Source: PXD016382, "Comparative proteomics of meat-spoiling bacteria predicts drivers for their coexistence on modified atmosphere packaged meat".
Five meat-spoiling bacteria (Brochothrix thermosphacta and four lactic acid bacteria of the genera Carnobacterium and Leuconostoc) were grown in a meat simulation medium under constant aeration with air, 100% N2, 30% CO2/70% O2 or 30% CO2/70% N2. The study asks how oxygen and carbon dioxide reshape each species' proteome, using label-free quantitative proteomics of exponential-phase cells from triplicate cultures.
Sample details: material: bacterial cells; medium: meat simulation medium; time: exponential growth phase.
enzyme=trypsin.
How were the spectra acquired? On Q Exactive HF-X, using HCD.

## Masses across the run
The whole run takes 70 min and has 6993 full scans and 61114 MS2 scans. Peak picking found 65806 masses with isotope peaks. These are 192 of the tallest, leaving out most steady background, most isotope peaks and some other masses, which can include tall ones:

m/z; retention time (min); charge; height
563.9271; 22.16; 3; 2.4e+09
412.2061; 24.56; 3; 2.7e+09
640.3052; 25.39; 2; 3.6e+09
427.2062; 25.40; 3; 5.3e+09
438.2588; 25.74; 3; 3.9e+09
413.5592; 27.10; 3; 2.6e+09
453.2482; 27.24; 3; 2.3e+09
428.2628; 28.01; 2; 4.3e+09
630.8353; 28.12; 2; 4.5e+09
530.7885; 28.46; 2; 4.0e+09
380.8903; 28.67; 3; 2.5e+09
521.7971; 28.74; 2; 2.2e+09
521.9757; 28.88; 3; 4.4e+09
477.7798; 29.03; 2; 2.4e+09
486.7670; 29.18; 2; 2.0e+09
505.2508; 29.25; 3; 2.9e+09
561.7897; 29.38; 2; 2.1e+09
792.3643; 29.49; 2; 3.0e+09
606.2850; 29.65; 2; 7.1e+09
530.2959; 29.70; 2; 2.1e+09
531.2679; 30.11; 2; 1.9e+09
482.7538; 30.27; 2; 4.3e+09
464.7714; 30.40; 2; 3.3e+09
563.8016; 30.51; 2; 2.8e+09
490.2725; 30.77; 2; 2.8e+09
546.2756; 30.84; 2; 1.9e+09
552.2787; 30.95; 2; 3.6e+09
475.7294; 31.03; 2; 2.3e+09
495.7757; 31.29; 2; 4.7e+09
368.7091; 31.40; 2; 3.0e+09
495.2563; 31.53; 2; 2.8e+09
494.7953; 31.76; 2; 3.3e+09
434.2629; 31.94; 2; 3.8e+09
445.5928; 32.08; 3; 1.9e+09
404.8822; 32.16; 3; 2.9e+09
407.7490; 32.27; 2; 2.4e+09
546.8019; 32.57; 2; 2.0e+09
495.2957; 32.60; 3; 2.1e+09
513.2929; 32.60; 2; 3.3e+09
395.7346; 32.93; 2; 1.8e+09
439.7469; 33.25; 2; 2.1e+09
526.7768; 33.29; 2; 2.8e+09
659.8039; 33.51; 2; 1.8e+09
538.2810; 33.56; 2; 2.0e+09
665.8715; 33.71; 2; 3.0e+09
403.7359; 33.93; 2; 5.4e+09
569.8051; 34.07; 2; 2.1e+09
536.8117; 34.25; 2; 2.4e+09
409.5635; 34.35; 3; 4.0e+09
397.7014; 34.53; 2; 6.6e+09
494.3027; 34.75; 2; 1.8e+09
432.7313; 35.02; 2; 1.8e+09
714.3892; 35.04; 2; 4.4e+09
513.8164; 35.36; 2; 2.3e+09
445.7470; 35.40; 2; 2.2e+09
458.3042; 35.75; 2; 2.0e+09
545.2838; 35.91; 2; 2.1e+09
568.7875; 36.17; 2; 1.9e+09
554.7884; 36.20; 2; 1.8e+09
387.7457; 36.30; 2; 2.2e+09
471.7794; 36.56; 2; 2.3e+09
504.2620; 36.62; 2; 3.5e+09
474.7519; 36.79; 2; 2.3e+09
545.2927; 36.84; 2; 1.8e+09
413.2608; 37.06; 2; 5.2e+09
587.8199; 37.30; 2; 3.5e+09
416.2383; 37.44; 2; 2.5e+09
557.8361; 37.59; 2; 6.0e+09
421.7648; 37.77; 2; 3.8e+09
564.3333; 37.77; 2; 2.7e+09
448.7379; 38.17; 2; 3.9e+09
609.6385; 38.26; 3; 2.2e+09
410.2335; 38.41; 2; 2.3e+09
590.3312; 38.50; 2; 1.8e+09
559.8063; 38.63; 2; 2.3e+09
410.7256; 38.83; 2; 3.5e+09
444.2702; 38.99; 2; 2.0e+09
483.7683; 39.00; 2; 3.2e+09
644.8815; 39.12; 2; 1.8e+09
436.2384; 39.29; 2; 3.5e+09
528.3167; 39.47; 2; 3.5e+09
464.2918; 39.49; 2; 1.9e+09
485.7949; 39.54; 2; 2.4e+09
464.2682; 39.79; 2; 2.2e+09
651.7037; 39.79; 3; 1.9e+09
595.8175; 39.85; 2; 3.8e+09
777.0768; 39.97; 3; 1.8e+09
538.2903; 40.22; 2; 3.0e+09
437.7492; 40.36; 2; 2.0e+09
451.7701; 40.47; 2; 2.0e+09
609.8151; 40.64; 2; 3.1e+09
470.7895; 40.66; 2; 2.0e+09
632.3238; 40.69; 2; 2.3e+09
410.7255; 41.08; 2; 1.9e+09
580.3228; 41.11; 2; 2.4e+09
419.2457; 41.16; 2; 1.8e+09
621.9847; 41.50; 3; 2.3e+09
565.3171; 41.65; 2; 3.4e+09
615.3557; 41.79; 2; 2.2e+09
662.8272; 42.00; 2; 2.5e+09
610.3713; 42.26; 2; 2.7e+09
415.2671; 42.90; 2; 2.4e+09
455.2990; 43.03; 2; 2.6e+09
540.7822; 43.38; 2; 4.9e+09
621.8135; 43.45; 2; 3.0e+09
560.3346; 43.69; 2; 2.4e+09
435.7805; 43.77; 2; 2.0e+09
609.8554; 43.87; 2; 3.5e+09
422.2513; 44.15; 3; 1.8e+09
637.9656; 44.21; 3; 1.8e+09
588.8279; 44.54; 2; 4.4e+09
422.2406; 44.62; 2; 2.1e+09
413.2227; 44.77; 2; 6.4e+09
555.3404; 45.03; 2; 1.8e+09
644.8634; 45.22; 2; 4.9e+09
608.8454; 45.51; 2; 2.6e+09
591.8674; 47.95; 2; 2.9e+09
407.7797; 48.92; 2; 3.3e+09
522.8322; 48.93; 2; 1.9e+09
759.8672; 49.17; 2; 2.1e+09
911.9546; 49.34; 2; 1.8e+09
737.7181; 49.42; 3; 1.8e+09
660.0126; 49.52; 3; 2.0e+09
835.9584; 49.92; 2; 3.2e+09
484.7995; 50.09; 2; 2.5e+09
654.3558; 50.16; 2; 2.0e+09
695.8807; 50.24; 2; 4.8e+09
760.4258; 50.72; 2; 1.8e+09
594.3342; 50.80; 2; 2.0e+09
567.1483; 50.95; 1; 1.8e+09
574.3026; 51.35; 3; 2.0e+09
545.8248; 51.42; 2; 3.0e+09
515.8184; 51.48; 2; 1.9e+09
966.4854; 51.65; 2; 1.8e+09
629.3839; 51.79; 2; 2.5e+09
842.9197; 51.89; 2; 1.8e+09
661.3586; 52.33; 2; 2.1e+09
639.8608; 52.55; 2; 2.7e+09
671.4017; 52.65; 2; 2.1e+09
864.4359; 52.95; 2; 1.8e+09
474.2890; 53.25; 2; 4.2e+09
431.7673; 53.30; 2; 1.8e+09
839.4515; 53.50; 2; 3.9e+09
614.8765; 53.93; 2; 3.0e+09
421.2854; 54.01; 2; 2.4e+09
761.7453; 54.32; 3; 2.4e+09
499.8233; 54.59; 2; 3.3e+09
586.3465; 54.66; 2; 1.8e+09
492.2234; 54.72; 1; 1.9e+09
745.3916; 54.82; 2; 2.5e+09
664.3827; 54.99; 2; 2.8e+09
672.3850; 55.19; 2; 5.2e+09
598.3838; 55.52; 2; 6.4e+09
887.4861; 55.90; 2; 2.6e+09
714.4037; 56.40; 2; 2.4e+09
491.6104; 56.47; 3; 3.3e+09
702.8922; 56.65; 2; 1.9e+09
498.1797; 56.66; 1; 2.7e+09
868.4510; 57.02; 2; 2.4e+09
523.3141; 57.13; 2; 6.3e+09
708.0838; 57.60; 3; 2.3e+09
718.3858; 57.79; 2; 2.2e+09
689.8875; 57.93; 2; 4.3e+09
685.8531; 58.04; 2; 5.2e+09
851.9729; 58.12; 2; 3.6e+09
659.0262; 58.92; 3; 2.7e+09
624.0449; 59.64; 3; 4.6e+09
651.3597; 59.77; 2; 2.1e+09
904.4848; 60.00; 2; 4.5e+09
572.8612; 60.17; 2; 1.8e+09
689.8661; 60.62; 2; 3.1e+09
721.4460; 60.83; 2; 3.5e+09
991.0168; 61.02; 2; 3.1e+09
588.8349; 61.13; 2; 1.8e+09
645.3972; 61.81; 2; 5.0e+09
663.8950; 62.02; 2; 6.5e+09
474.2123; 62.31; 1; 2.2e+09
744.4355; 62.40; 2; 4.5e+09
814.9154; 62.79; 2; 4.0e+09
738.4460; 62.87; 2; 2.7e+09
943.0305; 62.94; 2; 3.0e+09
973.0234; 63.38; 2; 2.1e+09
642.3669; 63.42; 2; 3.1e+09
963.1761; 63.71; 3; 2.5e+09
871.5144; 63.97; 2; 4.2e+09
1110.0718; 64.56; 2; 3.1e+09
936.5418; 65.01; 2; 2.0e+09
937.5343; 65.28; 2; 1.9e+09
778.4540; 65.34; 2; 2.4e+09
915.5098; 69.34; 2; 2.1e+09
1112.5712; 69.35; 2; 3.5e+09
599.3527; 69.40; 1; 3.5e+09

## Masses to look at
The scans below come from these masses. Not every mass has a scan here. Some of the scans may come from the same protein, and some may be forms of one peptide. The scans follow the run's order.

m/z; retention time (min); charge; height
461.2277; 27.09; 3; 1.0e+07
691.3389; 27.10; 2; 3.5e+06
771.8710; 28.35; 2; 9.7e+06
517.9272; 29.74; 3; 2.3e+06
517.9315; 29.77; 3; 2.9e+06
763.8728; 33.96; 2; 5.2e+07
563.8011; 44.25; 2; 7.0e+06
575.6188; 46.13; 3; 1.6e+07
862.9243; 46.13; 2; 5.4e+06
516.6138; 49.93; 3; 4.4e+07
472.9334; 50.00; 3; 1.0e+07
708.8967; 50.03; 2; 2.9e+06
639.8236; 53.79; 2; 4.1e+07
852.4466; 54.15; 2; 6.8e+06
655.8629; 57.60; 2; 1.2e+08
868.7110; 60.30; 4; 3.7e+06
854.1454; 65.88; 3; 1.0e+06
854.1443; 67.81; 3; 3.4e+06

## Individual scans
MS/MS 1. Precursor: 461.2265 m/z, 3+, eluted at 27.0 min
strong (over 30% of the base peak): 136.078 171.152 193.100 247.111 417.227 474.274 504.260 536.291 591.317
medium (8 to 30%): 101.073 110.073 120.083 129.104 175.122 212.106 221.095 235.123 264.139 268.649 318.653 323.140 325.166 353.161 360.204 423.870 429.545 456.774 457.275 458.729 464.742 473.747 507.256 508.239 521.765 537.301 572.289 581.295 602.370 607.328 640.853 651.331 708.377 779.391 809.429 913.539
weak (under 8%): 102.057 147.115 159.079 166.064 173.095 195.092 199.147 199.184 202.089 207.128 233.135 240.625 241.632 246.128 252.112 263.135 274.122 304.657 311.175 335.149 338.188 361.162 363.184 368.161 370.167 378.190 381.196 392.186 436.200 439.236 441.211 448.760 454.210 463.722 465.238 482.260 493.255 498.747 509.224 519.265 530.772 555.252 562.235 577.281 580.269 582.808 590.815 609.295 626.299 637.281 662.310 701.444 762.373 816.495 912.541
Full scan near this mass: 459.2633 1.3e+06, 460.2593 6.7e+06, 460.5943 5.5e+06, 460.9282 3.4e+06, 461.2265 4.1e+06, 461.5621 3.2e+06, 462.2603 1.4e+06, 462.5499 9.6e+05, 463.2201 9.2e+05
Call: GYTGGHTTAPTYR [confident, 99%]
Source protein: Peptide methionine sulfoxide reductase MsrA (msrA, A0A7Z8CZE0)
Peak annotations:
- y1, 175.122
- y2, 338.188
- y3, 439.236
- y4, 536.291
- y4^2, 268.649
- y5, 607.328
- y6, 708.377
- y7, 809.429
- y8^2, 473.747
- y10^2, 530.772
- y11^2, 581.295
- b2, 221.095
- y4-17, 519.265
- y8-18^2, 464.742
- y8-17^2, 465.238
- y9-18^2, 493.255
- y10-18^2, 521.765
- y11-18^2, 572.289
- a2, 193.100
- GGH internal, 252.112
- TGGH internal, 353.161
- immonium H, 110.073
- immonium Y, 136.078

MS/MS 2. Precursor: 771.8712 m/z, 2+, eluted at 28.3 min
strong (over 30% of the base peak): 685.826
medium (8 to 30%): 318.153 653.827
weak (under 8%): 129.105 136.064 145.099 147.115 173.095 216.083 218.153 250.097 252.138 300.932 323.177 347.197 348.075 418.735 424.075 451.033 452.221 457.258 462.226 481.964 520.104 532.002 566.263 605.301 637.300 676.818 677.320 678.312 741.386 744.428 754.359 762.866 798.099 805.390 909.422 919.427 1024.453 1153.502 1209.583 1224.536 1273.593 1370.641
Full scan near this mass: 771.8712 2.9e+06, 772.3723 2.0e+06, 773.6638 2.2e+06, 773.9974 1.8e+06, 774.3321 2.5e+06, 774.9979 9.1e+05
Call: ATPPQENPM(ox)VDEAK [confident, 99%]
Source protein: Gfo/Idh/MocA family oxidoreductase (MX635_03795, A0AAW8R760)
Peak annotations:
- y1, 147.115
- y2, 218.153
- y3, 347.197
- y4, 462.226
- y7, 805.390
- y8, 919.427
- y11, 1273.593
- y11^2, 637.300
- y12, 1370.641
- y12^2, 685.826
- b2, 173.095
- y1-18, 129.105
- y7-64, 741.386
- y11-64^2, 605.301
- y12-64^2, 653.827
- y12-18^2, 676.818
- b3-18, 252.138
- a2, 145.099
- precursor-18^2, 762.866
- PPQ internal, 323.177
- PPQE internal, 452.221
- PPQEN internal, 566.263
- y12-18^2 isotope, 677.320

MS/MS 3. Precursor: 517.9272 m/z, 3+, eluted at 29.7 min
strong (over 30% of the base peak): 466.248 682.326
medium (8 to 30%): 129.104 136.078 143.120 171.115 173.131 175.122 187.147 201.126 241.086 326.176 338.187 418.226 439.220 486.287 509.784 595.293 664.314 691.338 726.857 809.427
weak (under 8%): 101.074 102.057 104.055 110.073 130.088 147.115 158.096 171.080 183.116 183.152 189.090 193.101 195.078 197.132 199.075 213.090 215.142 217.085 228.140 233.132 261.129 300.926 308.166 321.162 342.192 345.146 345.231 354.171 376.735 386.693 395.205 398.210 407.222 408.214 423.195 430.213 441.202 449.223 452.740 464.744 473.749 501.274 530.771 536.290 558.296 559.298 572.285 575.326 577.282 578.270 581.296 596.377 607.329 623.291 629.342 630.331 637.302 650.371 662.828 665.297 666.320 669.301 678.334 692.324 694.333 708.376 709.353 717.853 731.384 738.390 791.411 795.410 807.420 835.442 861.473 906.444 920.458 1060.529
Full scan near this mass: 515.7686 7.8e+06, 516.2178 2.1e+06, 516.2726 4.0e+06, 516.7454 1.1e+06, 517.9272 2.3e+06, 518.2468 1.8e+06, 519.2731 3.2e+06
Relative to scan 1, this peptide measures about 170.10 Da heavier. The peaks in common include scan 1's y2, y4, y5, y6, y7, y8^2, y10^2 and y11^2.
Call: VAGYTGGHTTAPTYR [confident, 99%]
Source protein: Peptide methionine sulfoxide reductase MsrA (msrA, A0A7Z8CZE0)
Peak annotations:
- y1, 175.122
- y2, 338.187
- y4, 536.290
- y5, 607.329
- y6, 708.376
- y7, 809.427
- y8^2, 473.749
- y10, 1060.529
- y10^2, 530.771
- y11^2, 581.296
- y12^2, 662.828
- y13^2, 691.338
- y14^2, 726.857
- b2, 171.115
- b3, 228.140
- y1-17, 158.096
- y2-17, 321.162
- y7-18, 791.411
- y8-18^2, 464.744
- y11-18^2, 572.285
- y14-18^2, 717.853
- a2, 143.120
- immonium H, 110.073
- immonium Y, 136.078

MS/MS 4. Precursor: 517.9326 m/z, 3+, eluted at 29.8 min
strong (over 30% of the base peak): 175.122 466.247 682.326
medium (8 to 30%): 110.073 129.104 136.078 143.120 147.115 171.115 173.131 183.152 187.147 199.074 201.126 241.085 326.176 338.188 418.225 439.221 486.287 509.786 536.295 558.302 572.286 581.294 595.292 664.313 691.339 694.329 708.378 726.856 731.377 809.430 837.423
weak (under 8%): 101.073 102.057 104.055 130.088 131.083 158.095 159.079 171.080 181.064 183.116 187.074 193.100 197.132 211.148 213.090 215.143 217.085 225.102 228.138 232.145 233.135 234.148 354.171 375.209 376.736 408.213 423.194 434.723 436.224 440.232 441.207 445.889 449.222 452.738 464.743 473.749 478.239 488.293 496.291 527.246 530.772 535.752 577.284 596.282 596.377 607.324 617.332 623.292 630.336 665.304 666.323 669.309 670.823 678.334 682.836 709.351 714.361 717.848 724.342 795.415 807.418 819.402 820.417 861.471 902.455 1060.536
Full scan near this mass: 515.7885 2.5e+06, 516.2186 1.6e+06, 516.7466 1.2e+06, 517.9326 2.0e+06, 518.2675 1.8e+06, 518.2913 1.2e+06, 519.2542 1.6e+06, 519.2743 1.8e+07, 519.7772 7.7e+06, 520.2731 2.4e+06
Same precursor as scan 3 and at about the same time. The peaks in common include that scan's y6, y7, y8^2, y10, y10^2, y11^2, y13^2 and y14^2.
Call: VAGYTGGHTTAPTYR [confident, 99%]
Source protein: Peptide methionine sulfoxide reductase MsrA (msrA, A0A7Z8CZE0)
Peak annotations:
- y1, 175.122
- y2, 338.188
- y4, 536.295
- y5, 607.324
- y6, 708.378
- y7, 809.430
- y8^2, 473.749
- y10, 1060.536
- y10^2, 530.772
- y11^2, 581.294
- y13^2, 691.339
- y14^2, 726.856
- b2, 171.115
- b3, 228.138
- y1-17, 158.095
- y8-18^2, 464.743
- y11-18^2, 572.286
- y14-18^2, 717.848
- a2, 143.120
- immonium H, 110.073
- immonium Y, 136.078

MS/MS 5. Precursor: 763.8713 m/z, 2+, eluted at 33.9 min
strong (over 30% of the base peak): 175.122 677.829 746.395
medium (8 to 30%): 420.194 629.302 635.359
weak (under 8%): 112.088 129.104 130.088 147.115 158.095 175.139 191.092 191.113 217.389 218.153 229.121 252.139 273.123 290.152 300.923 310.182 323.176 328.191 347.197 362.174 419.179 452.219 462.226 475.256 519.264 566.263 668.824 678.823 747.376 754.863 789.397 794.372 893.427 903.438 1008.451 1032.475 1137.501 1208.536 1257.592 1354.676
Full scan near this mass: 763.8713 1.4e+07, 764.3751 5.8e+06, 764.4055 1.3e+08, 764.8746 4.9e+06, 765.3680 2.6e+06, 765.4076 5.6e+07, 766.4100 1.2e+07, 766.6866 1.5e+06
Compared with scan 2, this peptide measures about 16.00 Da lighter. Recurring here: scan 2's y1, y2, y3 and y4. Moved by the same mass, divided by the ion's charge: that scan's y7 to 789.397, y8 to 903.438, y11 to 1257.592, y11^2 to 629.302, y12^2 to 677.829.
Call: ATPPQENPMVDEAK [confident, 99%]
Source protein: Gfo/Idh/MocA family oxidoreductase (MX635_03795, A0AAW8R760)
Peak annotations:
- y1, 147.115
- y2, 218.153
- y3, 347.197
- y4, 462.226
- y7, 789.397
- y8, 903.438
- y8^2, 452.219
- y9, 1032.475
- y11, 1257.592
- y11^2, 629.302
- y12^2, 677.829
- y1-18, 129.104
- y1-17, 130.088
- y12-18^2, 668.824
- b3-18, 252.139
- precursor-18^2, 754.863
- PPQ internal, 323.176
- PPQEN internal, 566.263

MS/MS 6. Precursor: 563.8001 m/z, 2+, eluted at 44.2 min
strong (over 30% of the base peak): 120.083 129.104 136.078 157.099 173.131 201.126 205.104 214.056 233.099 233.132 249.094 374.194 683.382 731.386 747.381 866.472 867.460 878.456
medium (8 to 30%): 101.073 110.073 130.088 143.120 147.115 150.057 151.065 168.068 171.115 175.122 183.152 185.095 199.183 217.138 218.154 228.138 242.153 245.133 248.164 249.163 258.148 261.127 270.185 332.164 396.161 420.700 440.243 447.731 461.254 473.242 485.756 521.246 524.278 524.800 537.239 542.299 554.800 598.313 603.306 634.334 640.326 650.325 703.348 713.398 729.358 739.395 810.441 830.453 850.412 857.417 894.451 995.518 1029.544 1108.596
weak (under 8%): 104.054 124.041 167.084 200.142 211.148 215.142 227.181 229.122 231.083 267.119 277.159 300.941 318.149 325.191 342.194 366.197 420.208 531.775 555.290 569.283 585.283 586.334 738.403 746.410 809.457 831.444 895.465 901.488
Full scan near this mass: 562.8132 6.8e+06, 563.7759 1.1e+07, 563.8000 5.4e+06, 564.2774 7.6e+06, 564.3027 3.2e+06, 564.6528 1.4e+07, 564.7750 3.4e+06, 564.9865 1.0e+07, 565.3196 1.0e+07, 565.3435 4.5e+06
Call: PYGATIFETK [fairly confident, 85%]
Source protein: Gfo/Idh/MocA family oxidoreductase (MX635_03795, A0AAW8R760)
Peak annotations:
- y1, 147.115
- y2, 248.164
- y4, 524.278
- y6, 738.403
- y7, 809.457
- y8, 866.472
- y9, 1029.544
- b2, 261.127
- b3, 318.149
- y1-18, 129.104
- y1-17, 130.088
- a2, 233.132
- precursor-18^2, 554.800
- precursor-17^2, 555.290
- immonium F, 120.083
- immonium Y, 136.078

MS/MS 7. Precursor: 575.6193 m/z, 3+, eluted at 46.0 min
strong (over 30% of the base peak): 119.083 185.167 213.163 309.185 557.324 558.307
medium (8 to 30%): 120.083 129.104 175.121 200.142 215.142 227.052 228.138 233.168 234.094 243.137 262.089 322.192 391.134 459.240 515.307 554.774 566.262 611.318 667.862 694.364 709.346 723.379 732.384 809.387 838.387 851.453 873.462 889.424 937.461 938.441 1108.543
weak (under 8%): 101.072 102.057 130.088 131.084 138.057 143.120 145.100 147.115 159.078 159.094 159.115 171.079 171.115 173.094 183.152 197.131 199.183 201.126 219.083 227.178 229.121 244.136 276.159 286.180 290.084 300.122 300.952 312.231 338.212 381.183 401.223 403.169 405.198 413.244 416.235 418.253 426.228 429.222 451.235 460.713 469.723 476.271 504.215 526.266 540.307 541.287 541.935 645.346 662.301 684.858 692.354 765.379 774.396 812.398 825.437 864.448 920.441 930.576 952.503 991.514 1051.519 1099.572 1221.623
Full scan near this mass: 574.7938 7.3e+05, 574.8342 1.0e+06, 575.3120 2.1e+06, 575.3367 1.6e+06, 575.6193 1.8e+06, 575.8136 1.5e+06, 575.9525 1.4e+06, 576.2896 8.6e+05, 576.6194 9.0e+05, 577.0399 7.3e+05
Call: TC(cam)ELLGIEDKDEFR [confident, 99%]
Source protein: Uncharacterized protein (MX635_12430, A0AAW8RGI0)
Peak annotations:
- y1, 175.121
- y2, 322.192
- y3, 451.235
- y4, 566.262
- y5, 694.364
- y6, 809.387
- y6^2, 405.198
- y7, 938.441
- y7^2, 469.723
- y8, 1051.519
- y8^2, 526.266
- y9, 1108.543
- y9^2, 554.774
- y10, 1221.623
- y10^2, 611.318
- y11^2, 667.862
- y12^2, 732.384
- y13^2, 812.398
- y13^3, 541.935
- b2, 262.089
- b3, 391.134
- b4, 504.215
- y7-18^2, 460.713
- y12-18^2, 723.379
- a2, 234.094
- C(cam)EL internal, 403.169
- ELLG internal, 413.244
- immonium E, 102.057
- immonium F, 120.083
Looks chimeric with: VIVEGINMM(ox)K/2 at m/z 575.31, with y1 147.115, b2 213.163, b3 312.231, y6 709.346, y7 838.387, y8 937.461

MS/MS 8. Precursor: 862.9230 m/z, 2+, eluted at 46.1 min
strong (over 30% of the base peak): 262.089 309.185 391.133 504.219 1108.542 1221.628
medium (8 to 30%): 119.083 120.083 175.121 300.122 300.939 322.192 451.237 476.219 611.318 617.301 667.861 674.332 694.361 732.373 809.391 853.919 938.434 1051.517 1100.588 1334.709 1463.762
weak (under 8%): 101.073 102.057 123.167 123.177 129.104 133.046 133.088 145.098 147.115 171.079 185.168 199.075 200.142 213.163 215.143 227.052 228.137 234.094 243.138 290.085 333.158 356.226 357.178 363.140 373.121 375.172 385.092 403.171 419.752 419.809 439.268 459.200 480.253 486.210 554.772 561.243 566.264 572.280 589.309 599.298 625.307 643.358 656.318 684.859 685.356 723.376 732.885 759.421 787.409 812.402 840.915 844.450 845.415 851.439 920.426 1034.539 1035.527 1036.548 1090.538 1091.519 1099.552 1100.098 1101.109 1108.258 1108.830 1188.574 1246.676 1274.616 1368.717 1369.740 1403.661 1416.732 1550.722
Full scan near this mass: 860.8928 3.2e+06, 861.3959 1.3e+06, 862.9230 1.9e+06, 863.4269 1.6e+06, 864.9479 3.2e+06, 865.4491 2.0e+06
Same neutral mass as scan 7, in a different charge state and at about the same time. Shared peaks include scan 7's y7, y8, y9, y9^2, y10, y10^2, y11^2 and y13^2.
Call: TC(cam)ELLGIEDKDEFR [confident, 99%]
Source protein: Uncharacterized protein (MX635_12430, A0AAW8RGI0)
Peak annotations:
- y1, 175.121
- y2, 322.192
- y3, 451.237
- y4, 566.264
- y5, 694.361
- y6, 809.391
- y7, 938.434
- y8, 1051.517
- y9, 1108.542
- y9^2, 554.772
- y10, 1221.628
- y10^2, 611.318
- y11, 1334.709
- y11^2, 667.861
- y12, 1463.762
- y13^2, 812.402
- b2, 262.089
- b3, 391.133
- b4, 504.219
- b5, 617.301
- b6, 674.332
- b7, 787.409
- b11, 1274.616
- b12, 1403.661
- b13, 1550.722
- y7-18, 920.426
- y9-18, 1090.538
- y9-17, 1091.519
- y12-18^2, 723.376
- b3-18, 373.121
- b4-18, 486.210
- b5-18, 599.298
- b6-18, 656.318
- a2, 234.094
- a3, 363.140
- a5, 589.309
- a7, 759.421
- precursor-18^2, 853.919
- EL-28 internal, 215.143
- EL internal, 243.138
- C(cam)E internal, 290.085
- C(cam)EL internal, 403.171
- immonium E, 102.057
- immonium F, 120.083
- immonium C(cam), 133.046

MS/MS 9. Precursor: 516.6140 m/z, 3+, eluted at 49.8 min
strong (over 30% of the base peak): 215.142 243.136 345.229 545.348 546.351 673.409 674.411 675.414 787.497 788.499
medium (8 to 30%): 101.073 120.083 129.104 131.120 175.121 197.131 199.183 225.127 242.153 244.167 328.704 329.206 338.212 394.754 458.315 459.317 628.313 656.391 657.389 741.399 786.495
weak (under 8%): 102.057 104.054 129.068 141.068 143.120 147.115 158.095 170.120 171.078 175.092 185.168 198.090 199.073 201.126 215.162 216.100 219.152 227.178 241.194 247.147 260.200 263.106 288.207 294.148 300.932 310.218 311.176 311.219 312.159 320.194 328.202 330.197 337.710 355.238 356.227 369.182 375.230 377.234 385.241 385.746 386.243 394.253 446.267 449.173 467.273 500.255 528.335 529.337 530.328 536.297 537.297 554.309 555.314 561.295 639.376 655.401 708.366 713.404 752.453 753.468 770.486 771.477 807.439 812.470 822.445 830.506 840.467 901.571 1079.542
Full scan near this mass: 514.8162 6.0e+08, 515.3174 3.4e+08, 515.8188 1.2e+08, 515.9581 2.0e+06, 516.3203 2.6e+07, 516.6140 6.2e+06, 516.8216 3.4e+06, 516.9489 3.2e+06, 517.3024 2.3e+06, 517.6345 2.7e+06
Call: LRDDAGIVFDADKI [fairly confident, 90%]
Source protein: Gfo/Idh/MocA family oxidoreductase (MX635_03795, A0AAW8R760)
Peak annotations:
- y2, 260.200
- y3, 375.230
- y4, 446.267
- y5, 561.295
- y6, 708.366
- y7, 807.439
- b4, 500.255
- b6, 628.313
- b7, 741.399
- b8, 840.467
- a7, 713.404
- a8, 812.470
- immonium F, 120.083

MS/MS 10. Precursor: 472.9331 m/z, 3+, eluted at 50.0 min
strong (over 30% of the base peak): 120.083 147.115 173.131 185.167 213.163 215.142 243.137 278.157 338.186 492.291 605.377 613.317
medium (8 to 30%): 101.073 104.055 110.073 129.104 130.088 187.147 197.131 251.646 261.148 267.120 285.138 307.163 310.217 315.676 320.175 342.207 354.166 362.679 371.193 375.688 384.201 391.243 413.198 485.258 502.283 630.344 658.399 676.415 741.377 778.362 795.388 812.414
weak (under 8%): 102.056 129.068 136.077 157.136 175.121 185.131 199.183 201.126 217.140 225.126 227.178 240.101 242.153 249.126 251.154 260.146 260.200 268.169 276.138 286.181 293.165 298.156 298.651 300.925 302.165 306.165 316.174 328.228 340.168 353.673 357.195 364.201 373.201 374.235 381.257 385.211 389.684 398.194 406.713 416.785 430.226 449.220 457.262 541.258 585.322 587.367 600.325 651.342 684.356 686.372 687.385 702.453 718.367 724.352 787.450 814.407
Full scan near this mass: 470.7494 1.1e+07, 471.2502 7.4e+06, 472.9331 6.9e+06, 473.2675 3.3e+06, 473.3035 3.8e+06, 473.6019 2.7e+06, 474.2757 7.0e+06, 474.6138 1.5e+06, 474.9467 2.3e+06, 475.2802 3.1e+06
Call: SLHFQQALTLMK [confident, 99%]
Source protein: Gfo/Idh/MocA family oxidoreductase (MX635_03795, A0AAW8R760)
Peak annotations:
- y1, 147.115
- y2, 278.157
- y3, 391.243
- y4, 492.291
- y5, 605.377
- y6, 676.415
- b2, 201.126
- b3, 338.186
- b4, 485.258
- b5, 613.317
- b5^2, 307.163
- b6, 741.377
- b6^2, 371.193
- b7, 812.414
- b7^2, 406.713
- y1-18, 129.104
- y1-17, 130.088
- y2-18, 260.146
- y5-18, 587.367
- y6-18, 658.399
- y7-17, 787.450
- y10-17^2, 600.325
- b3-18, 320.175
- b5-18^2, 298.156
- b5-17^2, 298.651
- b6-17, 724.352
- b6-17^2, 362.679
- b7-17, 795.388
- b7-17^2, 398.194
- a2, 173.131
- a4, 457.262
- a5, 585.322
- AL-28 internal, 157.136
- AL internal, 185.131
- LT-28 internal, 187.147
- LT-18 internal, 197.131
- LT internal, 215.142
- LH internal, 251.154
- ALT-18 internal, 268.169
- FQ internal, 276.138
- HF internal, 285.138
- ALT internal, 286.181
- LTL-18 internal, 310.217
- LTL internal, 328.228
- HFQ internal, 413.198
- HFQQ internal, 541.258
- immonium Q, 101.073
- immonium M, 104.055
- immonium H, 110.073
- immonium F, 120.083

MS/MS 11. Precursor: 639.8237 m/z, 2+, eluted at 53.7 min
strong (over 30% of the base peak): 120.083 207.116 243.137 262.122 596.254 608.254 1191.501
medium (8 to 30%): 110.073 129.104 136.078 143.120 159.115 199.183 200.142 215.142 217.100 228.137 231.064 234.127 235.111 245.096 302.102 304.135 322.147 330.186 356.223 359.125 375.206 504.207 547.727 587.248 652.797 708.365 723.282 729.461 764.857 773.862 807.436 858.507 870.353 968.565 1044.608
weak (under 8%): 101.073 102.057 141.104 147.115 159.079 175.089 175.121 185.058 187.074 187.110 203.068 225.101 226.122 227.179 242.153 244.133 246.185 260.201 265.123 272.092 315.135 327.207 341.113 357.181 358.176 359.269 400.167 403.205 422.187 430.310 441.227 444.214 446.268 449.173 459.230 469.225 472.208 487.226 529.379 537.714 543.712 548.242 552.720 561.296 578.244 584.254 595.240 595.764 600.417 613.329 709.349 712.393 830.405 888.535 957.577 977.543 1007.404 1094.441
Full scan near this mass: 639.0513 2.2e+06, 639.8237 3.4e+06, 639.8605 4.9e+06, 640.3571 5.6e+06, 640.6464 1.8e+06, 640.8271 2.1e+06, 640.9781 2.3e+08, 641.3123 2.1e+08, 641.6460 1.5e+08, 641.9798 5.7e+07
Against scan 9, the neutral mass is about 269.19 Da lighter. Shared peaks include that scan's y2, y4, y5, y6 and y7. Moved by the same mass: that scan's b4 to 231.064 (b2 here), b6 to 359.125 (b4 here), b7 to 472.208 (b5 here).
Call: DDAGIVFDADKI [confident, 99%]
Source protein: Gfo/Idh/MocA family oxidoreductase (MX635_03795, A0AAW8R760)
Peak annotations:
- y2, 260.201
- y4, 446.268
- y5, 561.296
- y6, 708.365
- y7, 807.436
- y9, 977.543
- b2, 231.064
- b3, 302.102
- b4, 359.125
- b5, 472.208
- b4-18, 341.113
- a2, 203.068
- a5, 444.214
- immonium F, 120.083
Looks chimeric with: AYSVEEAVALVK/2 at m/z 639.86, with y1 147.115, b2 235.111, y2 246.185, y3 359.269, y4 430.310, y5 529.379, y6 600.417, y7 729.461, y8 858.507, y9 957.577, y10 1044.608

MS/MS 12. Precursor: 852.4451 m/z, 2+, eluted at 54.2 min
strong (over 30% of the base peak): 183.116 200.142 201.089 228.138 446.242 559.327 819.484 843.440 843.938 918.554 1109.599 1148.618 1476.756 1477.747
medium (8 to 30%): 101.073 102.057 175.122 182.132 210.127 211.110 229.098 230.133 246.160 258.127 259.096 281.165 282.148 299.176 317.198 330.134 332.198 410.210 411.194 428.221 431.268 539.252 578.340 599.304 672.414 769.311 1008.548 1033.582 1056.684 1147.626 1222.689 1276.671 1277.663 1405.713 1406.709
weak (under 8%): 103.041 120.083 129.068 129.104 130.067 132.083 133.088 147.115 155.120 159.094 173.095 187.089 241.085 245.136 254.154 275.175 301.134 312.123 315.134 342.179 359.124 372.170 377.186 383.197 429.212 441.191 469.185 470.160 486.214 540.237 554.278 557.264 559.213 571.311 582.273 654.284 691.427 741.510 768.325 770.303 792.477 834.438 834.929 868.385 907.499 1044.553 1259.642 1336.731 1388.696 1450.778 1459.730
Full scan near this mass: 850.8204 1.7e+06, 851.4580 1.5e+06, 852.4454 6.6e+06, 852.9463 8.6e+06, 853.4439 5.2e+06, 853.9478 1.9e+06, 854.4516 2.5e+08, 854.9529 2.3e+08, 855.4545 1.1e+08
Call: QVAEENDVFLLEAAR [confident, 99%]
Source protein: Gfo/Idh/MocA family oxidoreductase (MX635_03795, A0AAW8R760)
Peak annotations:
- y1, 175.122
- y2, 246.160
- y3, 317.198
- y4, 446.242
- y5, 559.327
- y6, 672.414
- y7, 819.484
- y8, 918.554
- y9, 1033.582
- y10, 1147.626
- y11, 1276.671
- y12, 1405.713
- y13, 1476.756
- b2, 228.138
- b3, 299.176
- b4, 428.221
- b5, 557.264
- y4-17, 429.212
- y11-17, 1259.642
- y12-17, 1388.696
- y13-17, 1459.730
- b2-18, 210.127
- b2-17, 211.110
- b3-18, 281.165
- b3-17, 282.148
- b4-18, 410.210
- b4-17, 411.194
- b5-18, 539.252
- b5-17, 540.237
- b6-17, 654.284
- b7-18, 768.325
- b7-17, 769.311
- b8-17, 868.385
- a1, 101.073
- a2, 200.142
- precursor-18^2, 843.440
- precursor-17^2, 843.938
- AE-28 internal, 173.095
- AE internal, 201.089
- EE-18 internal, 241.085
- EE internal, 259.096
- AEE-18 internal, 312.123
- AEE internal, 330.134
- END internal, 359.124
- immonium E, 102.057
- immonium F, 120.083
- y12 isotope, 1406.709
- y13 isotope, 1477.747

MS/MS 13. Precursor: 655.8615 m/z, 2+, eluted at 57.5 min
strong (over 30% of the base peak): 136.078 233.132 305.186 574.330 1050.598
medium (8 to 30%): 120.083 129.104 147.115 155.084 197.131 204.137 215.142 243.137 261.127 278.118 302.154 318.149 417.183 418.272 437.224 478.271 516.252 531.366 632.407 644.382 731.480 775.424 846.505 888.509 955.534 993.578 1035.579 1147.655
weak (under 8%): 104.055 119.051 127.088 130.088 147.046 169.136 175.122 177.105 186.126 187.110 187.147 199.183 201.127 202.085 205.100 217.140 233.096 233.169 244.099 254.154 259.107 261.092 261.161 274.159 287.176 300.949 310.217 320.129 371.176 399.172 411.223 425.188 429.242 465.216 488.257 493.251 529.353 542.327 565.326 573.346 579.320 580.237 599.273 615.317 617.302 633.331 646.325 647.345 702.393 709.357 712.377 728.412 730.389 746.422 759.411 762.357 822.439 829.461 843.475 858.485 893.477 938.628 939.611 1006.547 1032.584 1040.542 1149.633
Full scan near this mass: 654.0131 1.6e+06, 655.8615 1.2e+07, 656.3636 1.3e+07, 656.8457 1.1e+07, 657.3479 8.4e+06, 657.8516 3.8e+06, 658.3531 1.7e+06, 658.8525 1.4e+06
Call: YPGFDVTLLTGK [confident, 99%]
Source protein: Gfo/Idh/MocA family oxidoreductase (MX635_03795, A0AAW8R760)
Peak annotations:
- y1, 147.115
- y2, 204.137
- y3, 305.186
- y4, 418.272
- y6, 632.407
- y7, 731.480
- y8, 846.505
- y9, 993.578
- y10, 1050.598
- y11, 1147.655
- y11^2, 574.330
- b2, 261.127
- b3, 318.149
- b4, 465.216
- b9, 1006.547
- y1-18, 129.104
- y1-17, 130.088
- y2-18, 186.126
- y2-17, 187.110
- y3-18, 287.176
- y10-18, 1032.584
- y11-18^2, 565.326
- b7-18, 762.357
- a2, 233.132
- a4, 437.224
- precursor-17^2, 647.345
- PG-28 internal, 127.088
- PG internal, 155.084
- GF-28 internal, 177.105
- TL-28 internal, 187.147
- TL-18 internal, 197.131
- VT internal, 201.127
- GF internal, 205.100
- TL internal, 215.142
- PGF internal, 302.154
- GFD internal, 320.129
- PGFD internal, 417.183
- DVTL internal, 429.242
- PGFDV internal, 516.252
- PGFDVT internal, 617.302
- immonium F, 120.083
- immonium Y, 136.078
Looks chimeric with: YNFIMAGLVER/2 at m/z 656.85, with y1 175.122, b2 278.118, b3 425.188, y5 573.346, y6 644.382, y7 775.424, y8 888.509, y9 1035.579, y10 1149.633

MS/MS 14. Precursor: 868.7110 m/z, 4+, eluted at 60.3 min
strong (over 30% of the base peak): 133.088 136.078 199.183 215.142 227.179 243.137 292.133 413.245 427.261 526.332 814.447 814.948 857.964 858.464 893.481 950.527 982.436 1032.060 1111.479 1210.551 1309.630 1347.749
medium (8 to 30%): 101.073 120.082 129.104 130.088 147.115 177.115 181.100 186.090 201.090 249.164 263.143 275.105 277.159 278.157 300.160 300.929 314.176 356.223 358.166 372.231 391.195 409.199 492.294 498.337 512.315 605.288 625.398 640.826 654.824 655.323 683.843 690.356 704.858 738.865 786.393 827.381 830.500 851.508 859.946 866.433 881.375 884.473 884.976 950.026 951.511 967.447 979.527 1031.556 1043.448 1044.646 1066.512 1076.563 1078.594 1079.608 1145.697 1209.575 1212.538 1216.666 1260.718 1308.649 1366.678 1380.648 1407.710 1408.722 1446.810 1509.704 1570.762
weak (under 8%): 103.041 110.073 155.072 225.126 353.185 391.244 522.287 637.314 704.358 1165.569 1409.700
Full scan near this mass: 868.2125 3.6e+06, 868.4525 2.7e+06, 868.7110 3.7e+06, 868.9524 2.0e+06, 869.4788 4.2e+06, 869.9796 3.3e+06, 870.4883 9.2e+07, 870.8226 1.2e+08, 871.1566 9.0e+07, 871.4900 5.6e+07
Call: LEDFANHPGIDVVYIASPNSLHFQQALTLMK via the M+3 peak [confident, 99%]
Source protein: Gfo/Idh/MocA family oxidoreductase (MX635_03795, A0AAW8R760)
Peak annotations:
- y1, 147.115
- y2, 278.157
- y3, 391.244
- y4, 492.294
- y9, 1079.608
- y10, 1216.666
- y14^2, 814.447
- y15^2, 857.964
- y16^2, 893.481
- y17^2, 950.026
- y18^2, 1031.556
- b2, 243.137
- b3, 358.166
- b7, 827.381
- b11, 1209.575
- b11^2, 605.288
- b12, 1308.649
- b12^2, 654.824
- b13, 1407.710
- b13^2, 704.358
- y1-18, 129.104
- y1-17, 130.088
- y16-18^2, 884.473
- y16-17^2, 884.976
- b2-18, 225.126
- a2, 215.142
- DVV internal, 314.176
- IDVV internal, 427.261
- immonium Q, 101.073
- immonium H, 110.073
- immonium F, 120.082
- immonium Y, 136.078
- b12^2 isotope, 655.323
- b13^2 isotope, 704.858
- y14^2 isotope, 814.948
- y15^2 isotope, 858.464
- y17^2 isotope, 950.527
- y18^2 isotope, 1032.060
- b13 isotope, 1408.722

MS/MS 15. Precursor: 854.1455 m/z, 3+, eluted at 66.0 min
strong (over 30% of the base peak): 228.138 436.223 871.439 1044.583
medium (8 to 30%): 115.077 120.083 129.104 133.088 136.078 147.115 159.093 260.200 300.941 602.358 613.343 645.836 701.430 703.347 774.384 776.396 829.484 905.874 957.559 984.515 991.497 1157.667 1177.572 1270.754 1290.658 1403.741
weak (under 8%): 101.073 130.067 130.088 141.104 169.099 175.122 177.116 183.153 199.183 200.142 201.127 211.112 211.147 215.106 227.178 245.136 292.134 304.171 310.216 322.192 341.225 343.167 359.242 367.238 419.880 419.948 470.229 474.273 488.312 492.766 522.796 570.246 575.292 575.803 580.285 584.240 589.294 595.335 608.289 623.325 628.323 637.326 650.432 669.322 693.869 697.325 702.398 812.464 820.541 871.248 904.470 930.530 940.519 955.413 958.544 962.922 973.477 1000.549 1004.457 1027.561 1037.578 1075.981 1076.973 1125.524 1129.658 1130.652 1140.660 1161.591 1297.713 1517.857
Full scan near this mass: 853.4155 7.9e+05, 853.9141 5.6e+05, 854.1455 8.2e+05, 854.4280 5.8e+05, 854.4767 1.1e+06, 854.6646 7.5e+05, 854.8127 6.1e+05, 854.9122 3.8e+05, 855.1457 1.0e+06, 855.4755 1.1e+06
Call: KNQELYQSWLLLSQQVNEVLK [confident, 99%]
Source protein: Gfo/Idh/MocA family oxidoreductase (MX635_03795, A0AAW8R760)
Peak annotations:
- y1, 147.115
- y2, 260.200
- y4, 488.312
- y5, 602.358
- y6, 701.430
- y7, 829.484
- y8, 957.559
- y9, 1044.583
- y9^2, 522.796
- y10, 1157.667
- y11, 1270.754
- b5, 613.343
- b6, 776.396
- b7, 904.470
- b8, 991.497
- b9, 1177.572
- b9^2, 589.294
- b10, 1290.658
- b10^2, 645.836
- b11, 1403.741
- y1-18, 129.104
- y1-17, 130.088
- y7-17, 812.464
- y8-17, 940.519
- y9-17, 1027.561
- y10-17, 1140.660
- b5-18, 595.335
- b8-18, 973.477
- b9-18^2, 580.285
- b10-17^2, 637.326
- b11-17^2, 693.869
- VNE internal, 343.167
- immonium Q, 101.073
- immonium Y, 136.078
- immonium W, 159.093

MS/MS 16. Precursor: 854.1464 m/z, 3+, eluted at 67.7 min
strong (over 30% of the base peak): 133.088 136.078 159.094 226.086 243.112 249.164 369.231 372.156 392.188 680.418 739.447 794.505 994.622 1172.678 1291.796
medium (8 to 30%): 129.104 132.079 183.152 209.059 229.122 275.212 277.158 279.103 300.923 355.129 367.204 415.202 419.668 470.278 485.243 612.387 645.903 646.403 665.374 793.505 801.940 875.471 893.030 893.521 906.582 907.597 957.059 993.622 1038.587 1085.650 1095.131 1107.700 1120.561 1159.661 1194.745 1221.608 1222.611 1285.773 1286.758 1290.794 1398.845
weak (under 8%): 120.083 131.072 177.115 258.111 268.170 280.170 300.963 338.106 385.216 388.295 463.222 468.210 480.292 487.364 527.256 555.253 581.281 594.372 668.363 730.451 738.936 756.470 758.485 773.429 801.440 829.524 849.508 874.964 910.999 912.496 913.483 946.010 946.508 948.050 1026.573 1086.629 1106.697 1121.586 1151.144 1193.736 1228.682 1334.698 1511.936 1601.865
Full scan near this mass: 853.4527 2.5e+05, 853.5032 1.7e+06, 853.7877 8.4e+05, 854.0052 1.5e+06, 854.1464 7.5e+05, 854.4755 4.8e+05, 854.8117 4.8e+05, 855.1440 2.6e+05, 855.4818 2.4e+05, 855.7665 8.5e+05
Call: NQELYQSWLLLSQQVNEVLKK [confident, 99%]
Source protein: Gfo/Idh/MocA family oxidoreductase (MX635_03795, A0AAW8R760)
Peak annotations:
- y2, 275.212
- y3, 388.295
- y4, 487.364
- y6, 730.451
- y7, 829.524
- y9, 1085.650
- y10, 1172.678
- y11, 1285.773
- y12, 1398.845
- y13, 1511.936
- y13^2, 756.470
- y14^2, 849.508
- y15^2, 893.030
- y16^2, 957.059
- y17^2, 1038.587
- y18^2, 1095.131
- y19^2, 1159.661
- b2, 243.112
- b3, 372.156
- b4, 485.243
- y1-18, 129.104
- y16-18^2, 948.050
- y18-17^2, 1086.629
- y19-17^2, 1151.144
- b2-17, 226.086
- b3-17, 355.129
- b4-17, 468.210
- immonium Y, 136.078
- immonium W, 159.094
Looks chimeric with: LDWPSLSILPLTPPR/2 at m/z 853.00, with b2 229.122, y3 369.231, b3 415.202, y4 470.278, y6 680.418, y7 793.505, y8 906.582, b8 912.496, y9 993.622, y11 1193.736, y12 1290.794

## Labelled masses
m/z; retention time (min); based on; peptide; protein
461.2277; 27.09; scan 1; GYTGGHTTAPTYR; msrA
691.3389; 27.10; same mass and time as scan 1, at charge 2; GYTGGHTTAPTYR; msrA
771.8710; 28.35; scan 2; ATPPQENPM(ox)VDEAK; Gfo/Idh/MocA family oxidoreductase (A0AAW8R760)
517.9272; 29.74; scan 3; VAGYTGGHTTAPTYR; msrA
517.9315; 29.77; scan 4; VAGYTGGHTTAPTYR; msrA
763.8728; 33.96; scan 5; ATPPQENPMVDEAK; Gfo/Idh/MocA family oxidoreductase (A0AAW8R760)
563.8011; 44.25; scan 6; PYGATIFETK; Gfo/Idh/MocA family oxidoreductase (A0AAW8R760)
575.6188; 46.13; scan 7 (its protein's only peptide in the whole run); TC(cam)ELLGIEDKDEFR; Uncharacterized protein (A0AAW8RGI0) (rests on one peptide)
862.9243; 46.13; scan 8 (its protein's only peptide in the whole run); TC(cam)ELLGIEDKDEFR; Uncharacterized protein (A0AAW8RGI0) (rests on one peptide)
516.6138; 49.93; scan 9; LRDDAGIVFDADKI; Gfo/Idh/MocA family oxidoreductase (A0AAW8R760)
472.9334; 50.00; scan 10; SLHFQQALTLMK; Gfo/Idh/MocA family oxidoreductase (A0AAW8R760)
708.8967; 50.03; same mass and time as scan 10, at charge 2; SLHFQQALTLMK; Gfo/Idh/MocA family oxidoreductase (A0AAW8R760)
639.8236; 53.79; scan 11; DDAGIVFDADKI; Gfo/Idh/MocA family oxidoreductase (A0AAW8R760)
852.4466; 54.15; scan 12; QVAEENDVFLLEAAR; Gfo/Idh/MocA family oxidoreductase (A0AAW8R760)
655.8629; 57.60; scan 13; YPGFDVTLLTGK; Gfo/Idh/MocA family oxidoreductase (A0AAW8R760)
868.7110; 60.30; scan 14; LEDFANHPGIDVVYIASPNSLHFQQALTLMK via the M+3 peak; Gfo/Idh/MocA family oxidoreductase (A0AAW8R760)
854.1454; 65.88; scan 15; KNQELYQSWLLLSQQVNEVLK; Gfo/Idh/MocA family oxidoreductase (A0AAW8R760)
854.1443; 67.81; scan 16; NQELYQSWLLLSQQVNEVLKK; Gfo/Idh/MocA family oxidoreductase (A0AAW8R760)

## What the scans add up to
- Scans 1, 3 and 4: 2 peptides of Peptide methionine sulfoxide reductase MsrA (msrA, A0A7Z8CZE0). These scans cover residues 33-47 of its 176 residues.
- Scans 2, 5, 6, 9, 10, 11, 12, 13, 14, 15 and 16: 10 peptides of Gfo/Idh/MocA family oxidoreductase (MX635_03795, A0AAW8R760). These scans cover residues 45-85, 108-122, 219-230, 272-285 and 298-333 of its 333 residues.